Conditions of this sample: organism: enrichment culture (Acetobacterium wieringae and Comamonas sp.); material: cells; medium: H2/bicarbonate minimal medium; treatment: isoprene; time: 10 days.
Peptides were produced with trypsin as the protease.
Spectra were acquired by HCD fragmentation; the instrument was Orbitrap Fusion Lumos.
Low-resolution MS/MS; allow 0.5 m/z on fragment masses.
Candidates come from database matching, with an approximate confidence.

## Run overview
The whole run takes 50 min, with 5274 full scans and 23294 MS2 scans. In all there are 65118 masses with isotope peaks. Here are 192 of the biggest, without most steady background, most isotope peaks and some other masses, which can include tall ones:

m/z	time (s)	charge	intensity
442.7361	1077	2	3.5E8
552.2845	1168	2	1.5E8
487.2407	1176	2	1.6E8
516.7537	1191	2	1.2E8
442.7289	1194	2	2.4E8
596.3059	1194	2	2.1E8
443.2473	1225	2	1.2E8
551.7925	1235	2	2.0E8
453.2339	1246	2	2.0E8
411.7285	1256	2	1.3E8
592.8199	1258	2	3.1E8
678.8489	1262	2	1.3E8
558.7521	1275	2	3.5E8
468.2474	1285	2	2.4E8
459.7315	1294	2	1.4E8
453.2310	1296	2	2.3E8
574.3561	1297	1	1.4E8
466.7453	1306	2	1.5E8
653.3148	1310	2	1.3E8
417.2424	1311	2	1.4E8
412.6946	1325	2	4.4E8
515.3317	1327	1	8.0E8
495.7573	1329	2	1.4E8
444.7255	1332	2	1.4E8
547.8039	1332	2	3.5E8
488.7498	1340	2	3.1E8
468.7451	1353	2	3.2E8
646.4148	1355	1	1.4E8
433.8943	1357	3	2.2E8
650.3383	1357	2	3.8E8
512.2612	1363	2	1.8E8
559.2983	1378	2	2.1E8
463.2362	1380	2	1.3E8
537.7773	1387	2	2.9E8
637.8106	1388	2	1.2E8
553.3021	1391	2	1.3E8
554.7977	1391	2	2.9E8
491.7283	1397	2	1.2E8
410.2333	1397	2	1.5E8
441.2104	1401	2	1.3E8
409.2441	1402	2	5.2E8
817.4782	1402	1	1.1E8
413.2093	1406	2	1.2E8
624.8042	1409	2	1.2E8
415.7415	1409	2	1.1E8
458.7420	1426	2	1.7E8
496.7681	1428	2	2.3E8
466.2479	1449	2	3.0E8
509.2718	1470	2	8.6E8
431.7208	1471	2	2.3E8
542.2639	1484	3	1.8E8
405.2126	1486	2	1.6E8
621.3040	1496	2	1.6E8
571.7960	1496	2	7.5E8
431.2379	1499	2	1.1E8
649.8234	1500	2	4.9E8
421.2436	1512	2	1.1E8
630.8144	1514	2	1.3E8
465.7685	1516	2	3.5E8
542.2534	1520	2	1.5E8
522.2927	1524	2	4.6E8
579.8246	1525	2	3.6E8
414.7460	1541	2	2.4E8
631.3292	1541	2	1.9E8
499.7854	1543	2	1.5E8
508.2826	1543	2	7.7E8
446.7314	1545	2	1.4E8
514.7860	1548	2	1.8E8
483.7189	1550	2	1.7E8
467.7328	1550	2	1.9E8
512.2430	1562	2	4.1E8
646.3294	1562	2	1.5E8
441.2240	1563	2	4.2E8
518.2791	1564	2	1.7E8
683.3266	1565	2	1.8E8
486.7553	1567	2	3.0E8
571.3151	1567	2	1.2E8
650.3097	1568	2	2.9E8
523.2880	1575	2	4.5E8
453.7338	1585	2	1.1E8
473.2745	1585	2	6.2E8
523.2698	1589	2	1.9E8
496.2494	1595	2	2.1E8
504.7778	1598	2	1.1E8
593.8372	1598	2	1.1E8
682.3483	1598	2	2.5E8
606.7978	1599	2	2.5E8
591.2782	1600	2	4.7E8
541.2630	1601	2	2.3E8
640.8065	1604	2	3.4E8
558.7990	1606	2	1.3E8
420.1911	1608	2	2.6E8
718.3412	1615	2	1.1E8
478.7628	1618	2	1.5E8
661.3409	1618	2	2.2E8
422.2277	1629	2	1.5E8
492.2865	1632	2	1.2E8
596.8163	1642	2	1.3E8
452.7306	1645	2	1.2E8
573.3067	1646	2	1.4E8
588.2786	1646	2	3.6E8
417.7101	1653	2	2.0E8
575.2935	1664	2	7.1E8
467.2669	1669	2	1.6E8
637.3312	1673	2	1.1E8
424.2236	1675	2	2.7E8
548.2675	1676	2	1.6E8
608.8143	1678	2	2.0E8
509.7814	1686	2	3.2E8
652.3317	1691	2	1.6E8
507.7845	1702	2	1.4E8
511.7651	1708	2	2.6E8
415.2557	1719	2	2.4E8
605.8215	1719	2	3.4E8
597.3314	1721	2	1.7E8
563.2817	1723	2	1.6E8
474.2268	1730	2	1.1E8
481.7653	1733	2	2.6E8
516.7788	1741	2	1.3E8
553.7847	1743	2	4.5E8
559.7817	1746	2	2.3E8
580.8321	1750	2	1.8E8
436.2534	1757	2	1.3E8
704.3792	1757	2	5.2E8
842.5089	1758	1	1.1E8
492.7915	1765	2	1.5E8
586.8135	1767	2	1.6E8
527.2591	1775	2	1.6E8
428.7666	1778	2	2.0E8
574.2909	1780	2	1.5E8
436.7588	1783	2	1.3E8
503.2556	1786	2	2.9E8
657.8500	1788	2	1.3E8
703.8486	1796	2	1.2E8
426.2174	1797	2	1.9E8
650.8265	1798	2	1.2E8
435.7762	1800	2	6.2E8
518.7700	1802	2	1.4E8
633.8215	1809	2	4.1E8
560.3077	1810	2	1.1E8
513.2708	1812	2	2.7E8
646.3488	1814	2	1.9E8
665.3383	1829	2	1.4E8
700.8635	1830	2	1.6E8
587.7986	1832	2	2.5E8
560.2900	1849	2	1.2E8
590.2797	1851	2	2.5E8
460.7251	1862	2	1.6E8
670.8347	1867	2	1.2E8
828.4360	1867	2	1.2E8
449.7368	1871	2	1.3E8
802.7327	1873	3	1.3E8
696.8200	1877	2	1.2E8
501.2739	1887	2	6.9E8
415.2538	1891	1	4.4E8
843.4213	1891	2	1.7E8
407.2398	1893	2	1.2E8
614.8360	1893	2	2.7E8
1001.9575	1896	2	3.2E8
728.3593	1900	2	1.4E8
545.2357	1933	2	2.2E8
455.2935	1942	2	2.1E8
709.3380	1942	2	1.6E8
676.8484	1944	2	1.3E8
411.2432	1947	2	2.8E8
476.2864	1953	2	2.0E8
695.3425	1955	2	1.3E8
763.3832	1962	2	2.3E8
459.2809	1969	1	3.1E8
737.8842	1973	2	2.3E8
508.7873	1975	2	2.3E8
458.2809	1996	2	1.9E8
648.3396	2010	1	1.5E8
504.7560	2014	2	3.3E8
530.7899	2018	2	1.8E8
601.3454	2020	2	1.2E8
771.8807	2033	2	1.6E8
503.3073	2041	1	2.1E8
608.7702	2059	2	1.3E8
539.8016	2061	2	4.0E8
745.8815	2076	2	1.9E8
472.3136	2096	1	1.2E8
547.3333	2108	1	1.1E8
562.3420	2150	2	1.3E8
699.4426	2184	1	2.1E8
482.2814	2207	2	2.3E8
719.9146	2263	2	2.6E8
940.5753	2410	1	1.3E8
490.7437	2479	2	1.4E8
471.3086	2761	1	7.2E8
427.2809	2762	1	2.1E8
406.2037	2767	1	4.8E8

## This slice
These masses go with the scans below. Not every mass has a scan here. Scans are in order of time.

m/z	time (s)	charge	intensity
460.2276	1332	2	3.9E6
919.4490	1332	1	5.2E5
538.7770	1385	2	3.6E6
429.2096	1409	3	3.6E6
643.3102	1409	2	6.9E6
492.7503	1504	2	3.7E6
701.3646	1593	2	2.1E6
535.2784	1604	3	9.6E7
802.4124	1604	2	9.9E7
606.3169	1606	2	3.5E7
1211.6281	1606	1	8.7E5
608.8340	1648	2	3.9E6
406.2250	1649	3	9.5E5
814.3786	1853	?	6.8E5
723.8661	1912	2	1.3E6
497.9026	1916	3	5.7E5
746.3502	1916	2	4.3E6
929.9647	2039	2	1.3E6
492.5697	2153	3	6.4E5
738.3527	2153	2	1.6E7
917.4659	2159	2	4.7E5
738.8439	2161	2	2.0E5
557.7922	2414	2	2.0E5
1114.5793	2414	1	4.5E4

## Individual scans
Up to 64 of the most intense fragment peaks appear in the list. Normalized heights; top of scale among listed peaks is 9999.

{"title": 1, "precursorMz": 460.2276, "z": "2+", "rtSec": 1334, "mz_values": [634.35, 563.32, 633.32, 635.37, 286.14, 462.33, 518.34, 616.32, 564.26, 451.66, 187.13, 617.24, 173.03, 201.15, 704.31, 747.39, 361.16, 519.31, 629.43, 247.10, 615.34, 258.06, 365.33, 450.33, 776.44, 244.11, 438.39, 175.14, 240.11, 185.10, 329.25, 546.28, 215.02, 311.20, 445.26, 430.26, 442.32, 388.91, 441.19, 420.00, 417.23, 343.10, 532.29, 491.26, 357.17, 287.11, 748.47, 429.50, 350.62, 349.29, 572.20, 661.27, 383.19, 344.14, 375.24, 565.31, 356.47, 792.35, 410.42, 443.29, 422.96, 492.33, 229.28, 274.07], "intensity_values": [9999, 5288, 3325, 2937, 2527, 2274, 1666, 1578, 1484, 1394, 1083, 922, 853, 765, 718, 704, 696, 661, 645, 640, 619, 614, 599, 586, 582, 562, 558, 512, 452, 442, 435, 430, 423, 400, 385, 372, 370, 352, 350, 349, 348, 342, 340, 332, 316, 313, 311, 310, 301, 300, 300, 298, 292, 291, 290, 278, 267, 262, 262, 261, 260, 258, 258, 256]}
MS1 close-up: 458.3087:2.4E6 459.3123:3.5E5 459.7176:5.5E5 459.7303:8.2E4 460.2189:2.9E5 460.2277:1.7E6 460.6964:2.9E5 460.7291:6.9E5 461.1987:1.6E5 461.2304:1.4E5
Interpreted peaks:
175.14  y1 +R
361.16  y3 +GE
462.33  y4 +T
563.32  y5 +T
634.35  y6 +A
747.39  y7 +I
173.03  b2 +GD
286.14  b3 +I
357.17  b4 +A
616.32  b7 +TTG
445.26  y4-NH3
546.28  y5-NH3
258.06  a3
564.26  y5 13C
635.37  y6 13C
748.47  y7 13C
Top candidate: GDIATTGER
Assignment confidence: 99%

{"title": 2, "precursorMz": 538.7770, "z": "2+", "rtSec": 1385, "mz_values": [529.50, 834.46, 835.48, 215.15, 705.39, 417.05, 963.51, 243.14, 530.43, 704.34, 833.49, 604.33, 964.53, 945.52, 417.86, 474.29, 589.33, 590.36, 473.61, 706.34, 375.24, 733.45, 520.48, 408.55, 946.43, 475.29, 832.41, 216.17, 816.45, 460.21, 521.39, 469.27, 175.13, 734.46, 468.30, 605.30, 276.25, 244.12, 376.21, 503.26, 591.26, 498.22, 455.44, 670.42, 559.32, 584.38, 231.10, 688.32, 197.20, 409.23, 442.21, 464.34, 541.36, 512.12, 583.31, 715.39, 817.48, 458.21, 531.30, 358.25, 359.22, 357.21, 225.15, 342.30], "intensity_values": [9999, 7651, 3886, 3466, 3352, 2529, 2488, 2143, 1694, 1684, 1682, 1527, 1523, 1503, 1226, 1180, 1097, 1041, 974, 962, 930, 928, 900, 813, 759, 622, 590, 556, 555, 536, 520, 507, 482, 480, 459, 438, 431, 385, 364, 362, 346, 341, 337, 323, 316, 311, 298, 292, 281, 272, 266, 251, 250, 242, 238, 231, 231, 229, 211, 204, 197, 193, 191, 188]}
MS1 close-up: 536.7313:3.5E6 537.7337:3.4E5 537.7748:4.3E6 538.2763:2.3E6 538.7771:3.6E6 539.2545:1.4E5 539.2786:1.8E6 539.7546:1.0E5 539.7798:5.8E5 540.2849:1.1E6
Interpreted peaks:
276.25  y2 +EK
375.24  y3 +V
503.26  y4 +Q
604.33  y5 +T
733.45  y6 +E
834.46  y7 +T
963.51  y8 +E
243.14  b2 +IE
357.21  y3-H2O
715.39  y6-H2O
816.45  y7-H2O
945.52  y8-H2O
225.15  b2-H2O
215.15  a2
529.50  p-H2O++
605.30  y5 13C
734.46  y6 13C
835.48  y7 13C
964.53  y8 13C
Top candidate: IETETQVEK
Assignment confidence: 98%

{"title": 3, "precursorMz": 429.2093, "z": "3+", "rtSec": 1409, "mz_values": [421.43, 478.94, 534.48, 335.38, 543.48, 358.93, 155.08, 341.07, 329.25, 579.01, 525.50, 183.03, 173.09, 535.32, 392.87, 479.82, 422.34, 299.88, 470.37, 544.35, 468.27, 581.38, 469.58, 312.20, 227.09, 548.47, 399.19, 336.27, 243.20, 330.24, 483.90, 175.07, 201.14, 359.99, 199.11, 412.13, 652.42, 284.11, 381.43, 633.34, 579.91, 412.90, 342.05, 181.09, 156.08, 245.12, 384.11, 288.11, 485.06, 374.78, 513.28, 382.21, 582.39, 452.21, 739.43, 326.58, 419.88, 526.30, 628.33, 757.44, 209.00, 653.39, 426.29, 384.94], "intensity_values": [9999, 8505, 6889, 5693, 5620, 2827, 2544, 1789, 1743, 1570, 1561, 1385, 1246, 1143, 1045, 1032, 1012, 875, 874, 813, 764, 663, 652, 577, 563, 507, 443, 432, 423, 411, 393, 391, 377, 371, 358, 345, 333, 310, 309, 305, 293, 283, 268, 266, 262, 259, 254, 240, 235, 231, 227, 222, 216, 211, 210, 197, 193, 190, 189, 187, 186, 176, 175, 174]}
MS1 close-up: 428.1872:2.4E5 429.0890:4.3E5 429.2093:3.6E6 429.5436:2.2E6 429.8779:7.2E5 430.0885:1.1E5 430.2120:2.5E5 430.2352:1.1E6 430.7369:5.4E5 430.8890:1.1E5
Interpreted peaks:
175.07  y1 +R
329.25  y3 +PG
299.88  y5++ +LR
335.38  y6++ +A
392.87  y7++ +D
421.43  y8++ +G
478.94  y9++ +D
543.48  y10++ +E
579.01  y11++ +A
201.14  b2 +EA
468.27  y4-NH3
581.38  y5-NH3
534.48  y10-H2O++
183.03  b2-H2O
173.09  a2
582.39  y5-NH3 13C
Top candidate: EAEDGDALRPGR
Assignment confidence: 99%

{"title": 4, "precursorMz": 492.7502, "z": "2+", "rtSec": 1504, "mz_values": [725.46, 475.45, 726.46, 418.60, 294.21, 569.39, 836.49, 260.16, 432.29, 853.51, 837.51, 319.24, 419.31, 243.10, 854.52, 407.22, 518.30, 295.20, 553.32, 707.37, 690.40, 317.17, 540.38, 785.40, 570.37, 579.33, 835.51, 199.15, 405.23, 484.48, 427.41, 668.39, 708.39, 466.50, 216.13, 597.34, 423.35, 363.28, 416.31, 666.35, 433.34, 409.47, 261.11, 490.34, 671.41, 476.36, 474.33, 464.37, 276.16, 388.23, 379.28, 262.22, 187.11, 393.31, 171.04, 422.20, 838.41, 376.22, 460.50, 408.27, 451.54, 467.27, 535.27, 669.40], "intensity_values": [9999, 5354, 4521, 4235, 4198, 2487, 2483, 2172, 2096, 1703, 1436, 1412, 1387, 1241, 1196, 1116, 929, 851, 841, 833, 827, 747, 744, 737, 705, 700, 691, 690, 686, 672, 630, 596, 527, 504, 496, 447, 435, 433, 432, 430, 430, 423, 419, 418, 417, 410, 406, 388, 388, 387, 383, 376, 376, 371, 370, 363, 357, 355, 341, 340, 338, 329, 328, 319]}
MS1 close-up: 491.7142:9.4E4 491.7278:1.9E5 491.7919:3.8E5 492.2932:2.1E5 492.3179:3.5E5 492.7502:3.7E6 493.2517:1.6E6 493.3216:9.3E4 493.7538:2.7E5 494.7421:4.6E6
Interpreted peaks:
262.22  y2 +DK
319.24  y3 +G
432.29  y4 +I
569.39  y5 +H
668.39  y6 +V
725.46  y7 +G
363.28  y7++
853.51  y8 +Q
260.16  b2 +MQ
317.17  b3 +G
416.31  b4 +V
553.32  b5 +H
666.35  b6 +I
707.37  y7-H2O
835.51  y8-H2O
836.49  y8-NH3
243.10  b2-NH3
535.27  b5-H2O
388.23  a4
433.34  y4 13C
570.37  y5 13C
669.40  y6 13C
726.46  y7 13C
837.51  y8-NH3 13C
854.52  y8 13C
Top candidate: MQGVHIGDK
Assignment confidence: 99%

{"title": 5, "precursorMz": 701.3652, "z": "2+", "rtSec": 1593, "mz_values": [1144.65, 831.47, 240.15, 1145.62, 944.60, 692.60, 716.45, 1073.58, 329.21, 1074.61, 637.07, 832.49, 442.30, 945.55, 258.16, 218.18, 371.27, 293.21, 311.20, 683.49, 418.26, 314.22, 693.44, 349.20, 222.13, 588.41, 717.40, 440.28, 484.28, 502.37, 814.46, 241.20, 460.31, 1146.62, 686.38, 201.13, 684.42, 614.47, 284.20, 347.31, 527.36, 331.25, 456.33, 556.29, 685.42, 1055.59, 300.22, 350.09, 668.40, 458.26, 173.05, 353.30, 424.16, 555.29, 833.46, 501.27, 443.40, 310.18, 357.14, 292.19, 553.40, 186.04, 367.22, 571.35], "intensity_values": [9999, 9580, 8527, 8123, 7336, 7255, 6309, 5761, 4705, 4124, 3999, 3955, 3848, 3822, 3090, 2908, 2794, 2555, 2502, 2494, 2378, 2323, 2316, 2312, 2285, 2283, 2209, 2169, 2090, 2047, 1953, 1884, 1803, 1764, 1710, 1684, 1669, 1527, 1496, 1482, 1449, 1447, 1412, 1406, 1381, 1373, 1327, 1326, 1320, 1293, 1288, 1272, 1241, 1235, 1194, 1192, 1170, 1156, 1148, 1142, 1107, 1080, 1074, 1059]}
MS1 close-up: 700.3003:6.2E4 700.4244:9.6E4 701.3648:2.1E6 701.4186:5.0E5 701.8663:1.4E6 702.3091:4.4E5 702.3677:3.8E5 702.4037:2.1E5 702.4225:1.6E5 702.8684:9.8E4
Interpreted peaks:
218.18  y2 +AK
331.25  y3 +L
460.31  y4 +E
588.41  y5 +Q
716.45  y7 +GA
831.47  y8 +D
944.60  y9 +L
1073.58  y10 +E
1144.65  y11 +A
637.07  y12++ +K
258.16  b2 +EK
329.21  b3 +A
458.26  b4 +E
571.35  b5 +L
686.38  b6 +D
814.46  b8 +GA
201.13  y2-NH3
314.22  y3-NH3
442.30  y4-H2O
1055.59  y10-H2O
240.15  b2-H2O
311.20  b3-H2O
440.28  b4-H2O
553.40  b5-H2O
668.40  b6-H2O
692.60  p-H2O++
443.40  y4-H2O 13C
717.40  y7 13C
832.49  y8 13C
945.55  y9 13C
1074.61  y10 13C
1145.62  y11 13C
Top candidate: EKAELDGAQELAK
Assignment confidence: 99%

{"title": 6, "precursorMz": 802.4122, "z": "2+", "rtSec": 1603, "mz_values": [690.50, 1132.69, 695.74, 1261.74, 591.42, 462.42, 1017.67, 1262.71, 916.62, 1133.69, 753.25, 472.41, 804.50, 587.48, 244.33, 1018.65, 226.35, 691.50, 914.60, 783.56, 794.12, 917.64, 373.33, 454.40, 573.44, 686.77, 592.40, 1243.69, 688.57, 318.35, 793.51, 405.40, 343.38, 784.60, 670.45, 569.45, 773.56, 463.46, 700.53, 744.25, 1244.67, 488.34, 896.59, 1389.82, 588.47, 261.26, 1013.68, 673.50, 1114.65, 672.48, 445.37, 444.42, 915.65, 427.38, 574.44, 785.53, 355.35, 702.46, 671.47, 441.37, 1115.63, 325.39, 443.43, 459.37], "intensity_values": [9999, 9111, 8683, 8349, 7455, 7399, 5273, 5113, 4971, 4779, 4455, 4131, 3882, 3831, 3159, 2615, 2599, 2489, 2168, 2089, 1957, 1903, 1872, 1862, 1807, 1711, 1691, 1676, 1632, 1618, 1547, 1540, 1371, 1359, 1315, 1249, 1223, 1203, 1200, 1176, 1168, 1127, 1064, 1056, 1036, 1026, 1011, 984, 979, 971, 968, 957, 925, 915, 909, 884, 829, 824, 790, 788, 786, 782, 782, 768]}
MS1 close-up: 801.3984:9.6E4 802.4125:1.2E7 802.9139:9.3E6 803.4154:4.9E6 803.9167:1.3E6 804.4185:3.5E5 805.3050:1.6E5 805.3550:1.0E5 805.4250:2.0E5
Interpreted peaks:
261.26  y2 +NK
318.35  y3 +G
405.40  y4 +S
462.42  y5 +G
591.42  y6 +E
690.50  y7 +V
916.62  y9 +II
1017.67  y10 +T
1132.69  y11 +D
1261.74  y12 +E
1389.82  y13 +K
695.74  y13++
753.25  y14++ +D
343.38  b3 +VDK
472.41  b4 +E
587.48  b5 +D
688.57  b6 +T
914.60  b8 +II
1013.68  b9 +V
445.37  y5-NH3
573.44  y6-H2O
1114.65  y11-H2O
1243.69  y12-H2O
325.39  b3-H2O
454.40  b4-H2O
569.45  b5-H2O
670.45  b6-H2O
783.56  b7-H2O
896.59  b8-H2O
773.56  a7
444.42  a4 or y5-H2O
672.48  y7-H2O or b13++
793.51  p-H2O++
463.46  y5 13C
574.44  y6-H2O 13C
588.47  b5 13C
592.40  y6 13C
691.50  y7 13C
784.60  b7-H2O 13C
915.65  b8 13C
917.64  y9 13C
1018.65  y10 13C
1133.69  y11 13C
1262.71  y12 13C
Top candidate: VDKEDTIIVEGSGNK
Assignment confidence: 99%

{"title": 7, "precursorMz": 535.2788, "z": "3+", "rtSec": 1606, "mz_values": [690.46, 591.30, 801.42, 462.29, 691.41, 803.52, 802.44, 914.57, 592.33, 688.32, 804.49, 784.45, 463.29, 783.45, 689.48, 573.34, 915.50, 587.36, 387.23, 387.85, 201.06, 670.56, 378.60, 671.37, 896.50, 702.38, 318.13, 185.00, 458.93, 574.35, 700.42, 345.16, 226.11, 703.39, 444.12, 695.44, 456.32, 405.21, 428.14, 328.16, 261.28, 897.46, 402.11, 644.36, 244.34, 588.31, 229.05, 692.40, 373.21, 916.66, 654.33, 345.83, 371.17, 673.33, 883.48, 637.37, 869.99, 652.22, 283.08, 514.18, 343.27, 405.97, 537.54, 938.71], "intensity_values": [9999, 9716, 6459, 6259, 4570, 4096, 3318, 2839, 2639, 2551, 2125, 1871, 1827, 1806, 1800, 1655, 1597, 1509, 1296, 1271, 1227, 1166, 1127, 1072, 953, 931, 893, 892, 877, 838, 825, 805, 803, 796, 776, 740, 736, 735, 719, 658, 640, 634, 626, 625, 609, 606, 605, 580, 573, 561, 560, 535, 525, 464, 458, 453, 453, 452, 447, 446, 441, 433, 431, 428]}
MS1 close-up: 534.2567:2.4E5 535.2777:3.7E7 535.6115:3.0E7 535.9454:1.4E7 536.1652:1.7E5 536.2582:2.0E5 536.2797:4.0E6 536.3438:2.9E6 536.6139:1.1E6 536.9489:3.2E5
The same neutral mass as scan 6, in a different charge state and at about the same time. Recurring here: scan 6's b8, y2, y3, y4, y5, y6, y7 and y13++.
Interpreted peaks:
261.28  y2 +NK
318.13  y3 +G
405.21  y4 +S
462.29  y5 +G
591.30  y6 +E
690.46  y7 +V
345.83  y7++
803.52  y8 +I
458.93  y9++ +I
695.44  y13++
343.27  b3 +VDK
587.36  b5 +ED
688.32  b6 +T
801.42  b7 +I
914.57  b8 +I
387.23  y4-H2O
573.34  y6-H2O
673.33  y7-NH3
783.45  b7-H2O
784.45  b7-NH3
896.50  b8-H2O
463.29  y5 13C
588.31  b5 13C
592.33  y6 13C
691.41  y7 13C
802.44  b7 13C
804.49  y8 13C
897.46  b8-H2O 13C
915.50  b8 13C
Top candidate: VDKEDTIIVEGSGNK
Assignment confidence: 99%

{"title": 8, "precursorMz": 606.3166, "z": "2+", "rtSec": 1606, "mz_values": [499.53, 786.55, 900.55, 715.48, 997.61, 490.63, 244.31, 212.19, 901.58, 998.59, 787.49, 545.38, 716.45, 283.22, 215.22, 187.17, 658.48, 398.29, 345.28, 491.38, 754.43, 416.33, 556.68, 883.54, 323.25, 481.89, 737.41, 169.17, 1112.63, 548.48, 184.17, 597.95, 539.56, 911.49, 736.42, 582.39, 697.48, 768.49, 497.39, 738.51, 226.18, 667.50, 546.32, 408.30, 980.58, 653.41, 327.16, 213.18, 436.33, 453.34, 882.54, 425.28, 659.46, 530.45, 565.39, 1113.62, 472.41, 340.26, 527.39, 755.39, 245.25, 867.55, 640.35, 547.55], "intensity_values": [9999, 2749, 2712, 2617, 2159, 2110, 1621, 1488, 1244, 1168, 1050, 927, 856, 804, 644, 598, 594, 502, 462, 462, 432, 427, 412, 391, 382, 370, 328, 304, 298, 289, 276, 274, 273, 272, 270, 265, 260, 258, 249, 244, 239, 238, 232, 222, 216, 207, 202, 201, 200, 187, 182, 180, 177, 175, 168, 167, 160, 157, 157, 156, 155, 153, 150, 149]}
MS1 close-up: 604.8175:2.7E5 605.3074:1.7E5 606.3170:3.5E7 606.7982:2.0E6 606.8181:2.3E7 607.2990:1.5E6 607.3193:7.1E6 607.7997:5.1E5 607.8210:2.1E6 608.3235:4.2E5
Interpreted peaks:
244.31  y2 +PK
345.28  y3 +T
416.33  y4 +A
545.38  y5 +E
658.48  y6 +L
715.48  y7 +G
786.55  y8 +A
900.55  y9 +N
997.61  y10 +P
499.53  y10++
1112.63  y11 +D
215.22  b2 +VD
497.39  b5 +PNA
667.50  b7 +GL
867.55  b9 +EA
226.18  y2-H2O
697.48  y7-H2O
882.54  y9-H2O
883.54  y9-NH3
980.58  y10-NH3
490.63  y10-H2O++
408.30  b4-H2O
187.17  a2
546.32  y5 13C
659.46  y6 13C
716.45  y7 13C
787.49  y8 13C
901.58  y9 13C
998.59  y10 13C
1113.62  y11 13C
Top candidate: VDPNAGLEATPK
Assignment confidence: 99%

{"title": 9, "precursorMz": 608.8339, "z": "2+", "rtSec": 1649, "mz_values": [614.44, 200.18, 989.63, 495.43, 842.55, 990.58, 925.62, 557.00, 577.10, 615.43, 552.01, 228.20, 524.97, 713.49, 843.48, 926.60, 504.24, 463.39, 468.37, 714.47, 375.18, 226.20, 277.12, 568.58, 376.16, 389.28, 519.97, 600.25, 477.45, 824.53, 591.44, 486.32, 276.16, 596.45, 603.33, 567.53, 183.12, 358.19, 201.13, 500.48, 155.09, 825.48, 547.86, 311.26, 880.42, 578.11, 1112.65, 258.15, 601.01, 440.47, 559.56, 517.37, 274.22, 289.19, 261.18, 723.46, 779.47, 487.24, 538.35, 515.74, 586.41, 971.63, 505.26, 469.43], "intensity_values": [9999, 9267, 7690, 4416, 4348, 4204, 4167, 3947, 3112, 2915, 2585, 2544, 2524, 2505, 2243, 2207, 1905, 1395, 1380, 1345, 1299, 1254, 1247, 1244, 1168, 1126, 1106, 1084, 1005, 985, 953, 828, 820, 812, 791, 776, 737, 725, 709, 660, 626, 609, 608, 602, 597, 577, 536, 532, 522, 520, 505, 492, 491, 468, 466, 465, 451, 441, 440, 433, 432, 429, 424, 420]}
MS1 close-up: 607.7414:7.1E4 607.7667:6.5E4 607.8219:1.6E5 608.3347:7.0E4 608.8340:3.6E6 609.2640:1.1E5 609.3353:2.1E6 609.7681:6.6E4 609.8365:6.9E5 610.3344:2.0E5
Interpreted peaks:
276.16  y2 +EK
389.28  y3 +L
517.37  y4 +K
614.44  y5 +P
713.49  y6 +V
842.55  y7 +E
989.63  y8 +M[Oxidation]
495.43  y8++
552.01  y9++ +I
228.20  b2 +NI
375.18  b3 +M[Oxidation]
504.24  b4 +E
603.33  b5 +V
258.15  y2-H2O
596.45  y5-H2O
824.53  y7-H2O
971.63  y8-H2O
358.19  b3-NH3
586.41  b5-NH3
200.18  a2
486.32  b4-H2O or y8-H2O++
505.26  b4 13C
615.43  y5 13C
714.47  y6 13C
843.48  y7 13C
990.58  y8 13C
Top candidate: NIM[Oxidation]EVPKLEK
Assignment confidence: 99%

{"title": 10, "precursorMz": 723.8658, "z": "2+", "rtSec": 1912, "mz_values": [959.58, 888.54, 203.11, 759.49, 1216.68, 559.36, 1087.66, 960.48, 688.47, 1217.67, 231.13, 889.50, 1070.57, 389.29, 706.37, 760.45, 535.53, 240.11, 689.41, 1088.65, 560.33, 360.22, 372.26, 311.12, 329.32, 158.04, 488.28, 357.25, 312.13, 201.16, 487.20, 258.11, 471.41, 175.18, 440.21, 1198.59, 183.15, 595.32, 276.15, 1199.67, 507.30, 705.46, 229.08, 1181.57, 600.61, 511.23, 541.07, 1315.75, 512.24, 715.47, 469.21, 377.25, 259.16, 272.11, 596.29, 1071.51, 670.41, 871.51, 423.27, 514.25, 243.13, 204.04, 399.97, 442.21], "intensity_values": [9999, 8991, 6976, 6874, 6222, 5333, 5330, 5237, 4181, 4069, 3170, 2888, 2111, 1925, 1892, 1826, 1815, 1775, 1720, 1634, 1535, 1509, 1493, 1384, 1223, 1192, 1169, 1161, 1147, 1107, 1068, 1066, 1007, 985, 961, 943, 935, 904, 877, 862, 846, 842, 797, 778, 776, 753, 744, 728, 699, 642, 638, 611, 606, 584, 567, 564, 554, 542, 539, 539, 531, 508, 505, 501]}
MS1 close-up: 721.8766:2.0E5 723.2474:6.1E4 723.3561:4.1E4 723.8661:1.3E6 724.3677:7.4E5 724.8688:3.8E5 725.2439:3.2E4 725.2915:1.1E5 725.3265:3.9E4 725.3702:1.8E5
Interpreted peaks:
175.18  y1 +R
276.15  y2 +T
389.29  y3 +L
688.47  y6 +EGI
759.49  y7 +A
888.54  y8 +E
959.58  y9 +A
1087.66  y10 +Q
1216.68  y11 +E
1315.75  y12 +V
231.13  b2 +MV
360.22  b3 +E
488.28  b4 +Q
372.26  y3-NH3
1070.57  y10-NH3
535.53  y10-H2O++
1198.59  y11-H2O
203.11  a2
471.41  y9-H2O++ or b4-NH3
559.36  b5 or y5
689.41  y6 13C
760.45  y7 13C
889.50  y8 13C
960.48  y9 13C
1071.51  y10-NH3 13C
1088.65  y10 13C
1217.67  y11 13C
Top candidate: MVEQAEAEGILTR
Assignment confidence: 99%

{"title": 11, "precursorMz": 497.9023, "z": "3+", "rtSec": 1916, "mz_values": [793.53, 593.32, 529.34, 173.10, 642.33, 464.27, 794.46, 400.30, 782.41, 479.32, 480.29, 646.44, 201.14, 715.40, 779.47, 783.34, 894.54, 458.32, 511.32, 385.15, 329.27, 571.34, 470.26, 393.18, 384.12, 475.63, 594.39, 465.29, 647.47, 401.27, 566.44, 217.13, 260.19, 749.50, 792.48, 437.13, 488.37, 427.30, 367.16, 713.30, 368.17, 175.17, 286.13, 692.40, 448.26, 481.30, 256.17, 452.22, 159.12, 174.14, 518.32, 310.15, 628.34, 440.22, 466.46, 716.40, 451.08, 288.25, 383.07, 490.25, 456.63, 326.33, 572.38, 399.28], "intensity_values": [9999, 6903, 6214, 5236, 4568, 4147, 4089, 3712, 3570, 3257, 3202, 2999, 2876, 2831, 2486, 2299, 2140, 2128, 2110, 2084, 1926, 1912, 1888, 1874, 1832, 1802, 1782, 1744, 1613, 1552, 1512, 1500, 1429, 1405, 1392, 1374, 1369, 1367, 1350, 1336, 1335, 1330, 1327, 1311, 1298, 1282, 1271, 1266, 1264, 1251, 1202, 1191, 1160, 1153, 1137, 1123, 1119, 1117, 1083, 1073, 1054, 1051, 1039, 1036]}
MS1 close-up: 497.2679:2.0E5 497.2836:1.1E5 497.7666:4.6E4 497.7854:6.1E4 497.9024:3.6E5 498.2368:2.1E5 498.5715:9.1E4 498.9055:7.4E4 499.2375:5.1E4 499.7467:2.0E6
Interpreted peaks:
175.17  y1 +R
393.18  y3 +AM[Oxidation]
464.27  y4 +A
593.32  y5 +E
692.40  y6 +V
779.47  y7 +S
518.32  y10++ +NAA
571.34  b5
642.33  b6 +A
713.30  b7 +A
782.41  b8-H2O
201.14  a2
465.29  y4 13C
594.39  y5 13C
783.34  b8-H2O 13C
Top candidate: MPDLNAASVEAAM[Oxidation]R
Assignment confidence: 99%

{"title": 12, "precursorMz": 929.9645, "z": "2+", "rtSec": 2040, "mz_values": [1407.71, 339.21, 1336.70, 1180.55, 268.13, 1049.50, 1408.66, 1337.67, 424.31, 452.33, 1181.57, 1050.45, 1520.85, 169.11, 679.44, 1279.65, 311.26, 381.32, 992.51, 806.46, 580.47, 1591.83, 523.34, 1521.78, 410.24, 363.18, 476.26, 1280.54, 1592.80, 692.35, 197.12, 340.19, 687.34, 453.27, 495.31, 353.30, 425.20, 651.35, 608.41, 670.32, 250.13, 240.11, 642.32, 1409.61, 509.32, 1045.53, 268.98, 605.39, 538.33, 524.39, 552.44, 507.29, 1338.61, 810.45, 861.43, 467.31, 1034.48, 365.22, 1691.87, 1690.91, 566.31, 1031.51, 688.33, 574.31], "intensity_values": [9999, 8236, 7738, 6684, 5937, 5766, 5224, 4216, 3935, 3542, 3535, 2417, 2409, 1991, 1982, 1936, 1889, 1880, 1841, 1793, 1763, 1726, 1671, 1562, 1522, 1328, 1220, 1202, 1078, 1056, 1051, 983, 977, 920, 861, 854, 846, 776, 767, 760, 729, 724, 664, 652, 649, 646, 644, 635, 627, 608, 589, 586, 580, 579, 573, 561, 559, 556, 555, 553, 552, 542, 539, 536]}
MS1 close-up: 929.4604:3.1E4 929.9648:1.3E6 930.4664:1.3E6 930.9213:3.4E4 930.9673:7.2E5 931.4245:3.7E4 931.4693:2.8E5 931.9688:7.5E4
Interpreted peaks:
363.18  y3 +TDK
476.26  y4 +I
605.39  y5 +E
692.35  y6 +S
806.46  y7 +N
992.51  y9 +GE
1049.50  y10 +G
1180.55  y11 +M
1279.65  y12 +V
1336.70  y13 +G
1407.71  y14 +A
1520.85  y15 +I
1591.83  y16 +A
1690.91  y17 +V
169.11  b2 +AP
268.13  b3 +V
339.21  b4 +A
452.33  b5 +I
523.34  b6 +A
580.47  b7 +G
679.44  b8 +V
810.45  b9 +M
1031.51  y10-H2O
250.13  b3-H2O
240.11  a3
311.26  a4
424.31  a5
495.31  a6
552.44  a7
651.35  a8
453.27  b5 13C
524.39  b6 13C
1050.45  y10 13C
1181.57  y11 13C
1280.54  y12 13C
1337.67  y13 13C
1408.66  y14 13C
1521.78  y15 13C
1592.80  y16 13C
1691.87  y17 13C
Top candidate: APVAIAGVMGGENSEITDK
Assignment confidence: 99%

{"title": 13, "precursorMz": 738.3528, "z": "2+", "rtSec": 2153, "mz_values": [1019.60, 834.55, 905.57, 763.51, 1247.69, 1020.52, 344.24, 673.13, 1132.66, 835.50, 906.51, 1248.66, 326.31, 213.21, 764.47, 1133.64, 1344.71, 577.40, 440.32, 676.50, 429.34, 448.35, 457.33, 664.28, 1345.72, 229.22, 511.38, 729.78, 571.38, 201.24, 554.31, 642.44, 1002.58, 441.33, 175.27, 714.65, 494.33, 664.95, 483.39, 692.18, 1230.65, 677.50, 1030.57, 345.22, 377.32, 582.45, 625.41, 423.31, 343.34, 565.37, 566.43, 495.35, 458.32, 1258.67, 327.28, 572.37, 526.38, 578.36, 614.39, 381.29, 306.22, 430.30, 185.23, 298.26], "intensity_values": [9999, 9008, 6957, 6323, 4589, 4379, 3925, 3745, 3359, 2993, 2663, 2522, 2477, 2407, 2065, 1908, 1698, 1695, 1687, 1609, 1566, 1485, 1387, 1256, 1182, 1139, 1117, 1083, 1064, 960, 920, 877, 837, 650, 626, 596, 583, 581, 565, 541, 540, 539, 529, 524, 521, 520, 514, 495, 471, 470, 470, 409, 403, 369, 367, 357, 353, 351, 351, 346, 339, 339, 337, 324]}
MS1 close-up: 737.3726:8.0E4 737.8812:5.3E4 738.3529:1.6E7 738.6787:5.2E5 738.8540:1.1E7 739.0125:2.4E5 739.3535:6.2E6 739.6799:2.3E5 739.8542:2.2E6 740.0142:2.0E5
Against scan 11, the neutral mass is about 15.99 Da lighter. The peaks in common include that scan's b5, b6 and y1. Shifted by that mass: scan 11's y3 to 377.32, y4 to 448.35, y5 to 577.40, y6 to 676.50, y7 to 763.51.
Interpreted peaks:
175.27  y1 +R
306.22  y2 +M
377.32  y3 +A
448.35  y4 +A
577.40  y5 +E
676.50  y6 +V
763.51  y7 +S
834.55  y8 +A
905.57  y9 +A
1019.60  y10 +N
1132.66  y11 +L
1247.69  y12 +D
1344.71  y13 +P
673.13  y13++
229.22  b2 +MP
344.24  b3 +D
457.33  b4 +L
571.38  b5 +N
642.44  b6 +A
1002.58  y10-NH3
1230.65  y12-NH3
326.31  b3-H2O
440.32  b4-NH3
554.31  b5-NH3
625.41  b6-NH3
201.24  a2
429.34  a4
614.39  a6
729.78  p-H2O++
441.33  b4-NH3 13C
458.32  b4 13C
572.37  b5 13C
578.36  y5 13C
677.50  y6 13C
764.47  y7 13C
835.50  y8 13C
906.51  y9 13C
1020.52  y10 13C
1133.64  y11 13C
1248.66  y12 13C
1345.72  y13 13C
Top candidate: MPDLNAASVEAAMR
Assignment confidence: 99%

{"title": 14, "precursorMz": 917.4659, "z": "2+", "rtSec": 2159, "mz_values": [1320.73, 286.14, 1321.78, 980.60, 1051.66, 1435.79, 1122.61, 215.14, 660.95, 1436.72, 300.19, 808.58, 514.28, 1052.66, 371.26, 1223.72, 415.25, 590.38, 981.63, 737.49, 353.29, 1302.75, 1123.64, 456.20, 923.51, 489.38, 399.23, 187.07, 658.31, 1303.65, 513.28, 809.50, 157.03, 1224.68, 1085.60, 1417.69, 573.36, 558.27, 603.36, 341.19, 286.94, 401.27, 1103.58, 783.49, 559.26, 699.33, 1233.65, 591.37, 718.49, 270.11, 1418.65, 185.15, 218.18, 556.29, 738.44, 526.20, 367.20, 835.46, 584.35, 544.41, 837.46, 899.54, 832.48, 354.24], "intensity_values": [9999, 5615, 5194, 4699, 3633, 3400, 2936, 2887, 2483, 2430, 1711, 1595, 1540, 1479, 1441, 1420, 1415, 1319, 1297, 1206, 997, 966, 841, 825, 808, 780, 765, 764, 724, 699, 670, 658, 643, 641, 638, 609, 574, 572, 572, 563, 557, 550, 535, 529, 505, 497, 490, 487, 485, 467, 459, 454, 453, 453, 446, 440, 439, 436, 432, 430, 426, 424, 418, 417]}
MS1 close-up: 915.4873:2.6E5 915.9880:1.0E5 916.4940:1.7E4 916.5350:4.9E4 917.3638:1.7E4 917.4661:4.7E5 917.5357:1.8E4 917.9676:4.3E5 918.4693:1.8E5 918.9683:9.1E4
Interpreted peaks:
218.18  y2 +AK
489.38  y5 +GTL
590.38  y6 +T
737.49  y7 +F
808.58  y8 +A
923.51  y9 +D
980.60  y10 +G
1051.66  y11 +A
1122.61  y12 +A
1223.72  y13 +T
1320.73  y14 +P
660.95  y14++
1435.79  y15 +D
718.49  y15++
215.14  b2 +VD
286.14  b3 +A
399.23  b4 +I
514.28  b5 +D
783.49  b8 +PTA
415.25  y4-NH3
573.36  y6-NH3
603.36  y13-H2O++
1302.75  y14-H2O
1417.69  y15-H2O
837.46  b9-NH3
187.07  a2
371.26  a4
591.37  y6 13C
738.44  y7 13C
809.50  y8 13C
981.63  y10 13C
1052.66  y11 13C
1123.64  y12 13C
1224.68  y13 13C
1321.78  y14 13C
1436.72  y15 13C
Top candidate: VDAIDPTAAGDAFTGTLAK
Assignment confidence: 99%

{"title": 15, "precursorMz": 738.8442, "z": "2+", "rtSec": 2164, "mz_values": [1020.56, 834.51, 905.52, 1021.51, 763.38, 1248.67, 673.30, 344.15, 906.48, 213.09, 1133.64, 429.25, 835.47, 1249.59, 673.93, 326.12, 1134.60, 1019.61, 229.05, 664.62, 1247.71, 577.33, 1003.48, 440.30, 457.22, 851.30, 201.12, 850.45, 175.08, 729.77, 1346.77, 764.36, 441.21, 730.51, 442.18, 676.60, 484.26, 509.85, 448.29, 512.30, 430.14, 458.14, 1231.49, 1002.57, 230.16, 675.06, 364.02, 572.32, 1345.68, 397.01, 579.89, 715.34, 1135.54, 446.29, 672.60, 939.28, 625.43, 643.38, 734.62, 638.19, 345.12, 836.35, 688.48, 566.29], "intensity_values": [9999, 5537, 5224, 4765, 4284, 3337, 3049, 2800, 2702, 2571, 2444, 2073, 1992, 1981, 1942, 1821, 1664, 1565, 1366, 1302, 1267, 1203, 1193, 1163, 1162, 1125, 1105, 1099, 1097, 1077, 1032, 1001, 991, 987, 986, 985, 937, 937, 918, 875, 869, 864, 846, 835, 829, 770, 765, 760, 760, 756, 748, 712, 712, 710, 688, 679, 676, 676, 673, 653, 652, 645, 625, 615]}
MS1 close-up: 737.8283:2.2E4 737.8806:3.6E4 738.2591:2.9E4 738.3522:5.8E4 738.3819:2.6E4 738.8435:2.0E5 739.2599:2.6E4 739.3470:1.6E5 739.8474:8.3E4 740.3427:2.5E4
Relative to scan 13, this peptide measures about 0.98 Da heavier. Shared peaks include scan 13's b4, y1, y4, y5, y7, y8, y9 and y13++.
Interpreted peaks:
175.08  y1 +R
448.29  y4 +AAM
577.33  y5 +E
763.38  y7 +SV
834.51  y8 +A
905.52  y9 +A
1020.56  y10 +N[Deamidated]
1133.64  y11 +L
1248.67  y12 +D
1345.68  y13 +P
673.30  y13++
229.05  b2 +MP
344.15  b3 +D
457.22  b4 +L
572.32  b5 +N[Deamidated]
643.38  b6 +A
1002.57  y10-H2O
1003.48  y10-NH3
326.12  b3-H2O
201.12  a2
429.25  a4
729.77  p-H2O++
764.36  y7 13C
835.47  y8 13C
906.48  y9 13C
1021.51  y10 13C
1134.60  y11 13C
1249.59  y12 13C
Top candidate: MPDLN[Deamidated]AASVEAAMR
Assignment confidence: 98%

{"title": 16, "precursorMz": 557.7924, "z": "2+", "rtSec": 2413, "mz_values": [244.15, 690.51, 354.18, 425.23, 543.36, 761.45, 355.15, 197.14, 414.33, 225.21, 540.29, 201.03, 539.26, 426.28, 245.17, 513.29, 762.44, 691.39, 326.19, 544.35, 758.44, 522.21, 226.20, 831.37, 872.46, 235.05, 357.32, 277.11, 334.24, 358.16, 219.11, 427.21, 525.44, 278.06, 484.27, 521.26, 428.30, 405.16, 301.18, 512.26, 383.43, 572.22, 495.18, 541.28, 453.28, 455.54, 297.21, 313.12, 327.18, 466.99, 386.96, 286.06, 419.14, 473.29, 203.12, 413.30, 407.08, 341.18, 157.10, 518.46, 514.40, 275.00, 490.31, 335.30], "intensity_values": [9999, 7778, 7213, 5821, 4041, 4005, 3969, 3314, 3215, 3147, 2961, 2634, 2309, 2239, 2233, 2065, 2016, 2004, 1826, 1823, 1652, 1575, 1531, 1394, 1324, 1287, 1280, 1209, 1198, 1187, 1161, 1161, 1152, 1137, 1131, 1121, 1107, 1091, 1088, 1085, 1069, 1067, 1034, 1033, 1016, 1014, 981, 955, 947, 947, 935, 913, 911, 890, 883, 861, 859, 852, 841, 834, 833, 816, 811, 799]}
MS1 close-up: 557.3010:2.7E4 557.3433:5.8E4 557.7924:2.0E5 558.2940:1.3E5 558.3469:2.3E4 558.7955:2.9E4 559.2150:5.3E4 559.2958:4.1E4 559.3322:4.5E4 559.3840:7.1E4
Interpreted peaks:
244.15  y2 +PK
357.32  y3 +L
414.33  y4 +G
543.36  y5 +E
690.51  y6 +F
761.45  y7 +A
225.21  b2 +[Gln->pyro-Glu]-QL
354.18  b3 +E
425.23  b4 +A
572.22  b5 +F
758.44  b7 +EG
872.46  y8-H2O
197.14  a2
326.19  a3
426.28  b4 13C
544.35  y5 13C
691.39  y6 13C
762.44  y7 13C
Top candidate: [Gln->pyro-Glu]-QLEAFEGLPK
Assignment confidence: 99%

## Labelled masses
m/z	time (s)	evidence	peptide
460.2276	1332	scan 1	GDIATTGER
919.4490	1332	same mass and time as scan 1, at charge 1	GDIATTGER
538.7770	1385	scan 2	IETETQVEK
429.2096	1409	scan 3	EAEDGDALRPGR
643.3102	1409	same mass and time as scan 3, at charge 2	EAEDGDALRPGR
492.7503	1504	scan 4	MQGVHIGDK
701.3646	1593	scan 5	EKAELDGAQELAK
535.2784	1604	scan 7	VDKEDTIIVEGSGNK
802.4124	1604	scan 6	VDKEDTIIVEGSGNK
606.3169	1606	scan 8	VDPNAGLEATPK
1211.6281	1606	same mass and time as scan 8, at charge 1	VDPNAGLEATPK
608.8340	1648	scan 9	NIM[Oxidation]EVPKLEK
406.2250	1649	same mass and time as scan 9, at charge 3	NIM[Oxidation]EVPKLEK
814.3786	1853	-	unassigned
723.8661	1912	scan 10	MVEQAEAEGILTR
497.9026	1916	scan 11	MPDLNAASVEAAM[Oxidation]R
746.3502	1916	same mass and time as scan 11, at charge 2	MPDLNAASVEAAM[Oxidation]R
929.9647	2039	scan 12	APVAIAGVMGGENSEITDK
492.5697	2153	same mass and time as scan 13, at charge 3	MPDLNAASVEAAMR
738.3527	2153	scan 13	MPDLNAASVEAAMR
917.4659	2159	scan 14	VDAIDPTAAGDAFTGTLAK
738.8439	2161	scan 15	MPDLN[Deamidated]AASVEAAMR
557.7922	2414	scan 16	[Gln->pyro-Glu]-QLEAFEGLPK
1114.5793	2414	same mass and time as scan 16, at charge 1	[Gln->pyro-Glu]-QLEAFEGLPK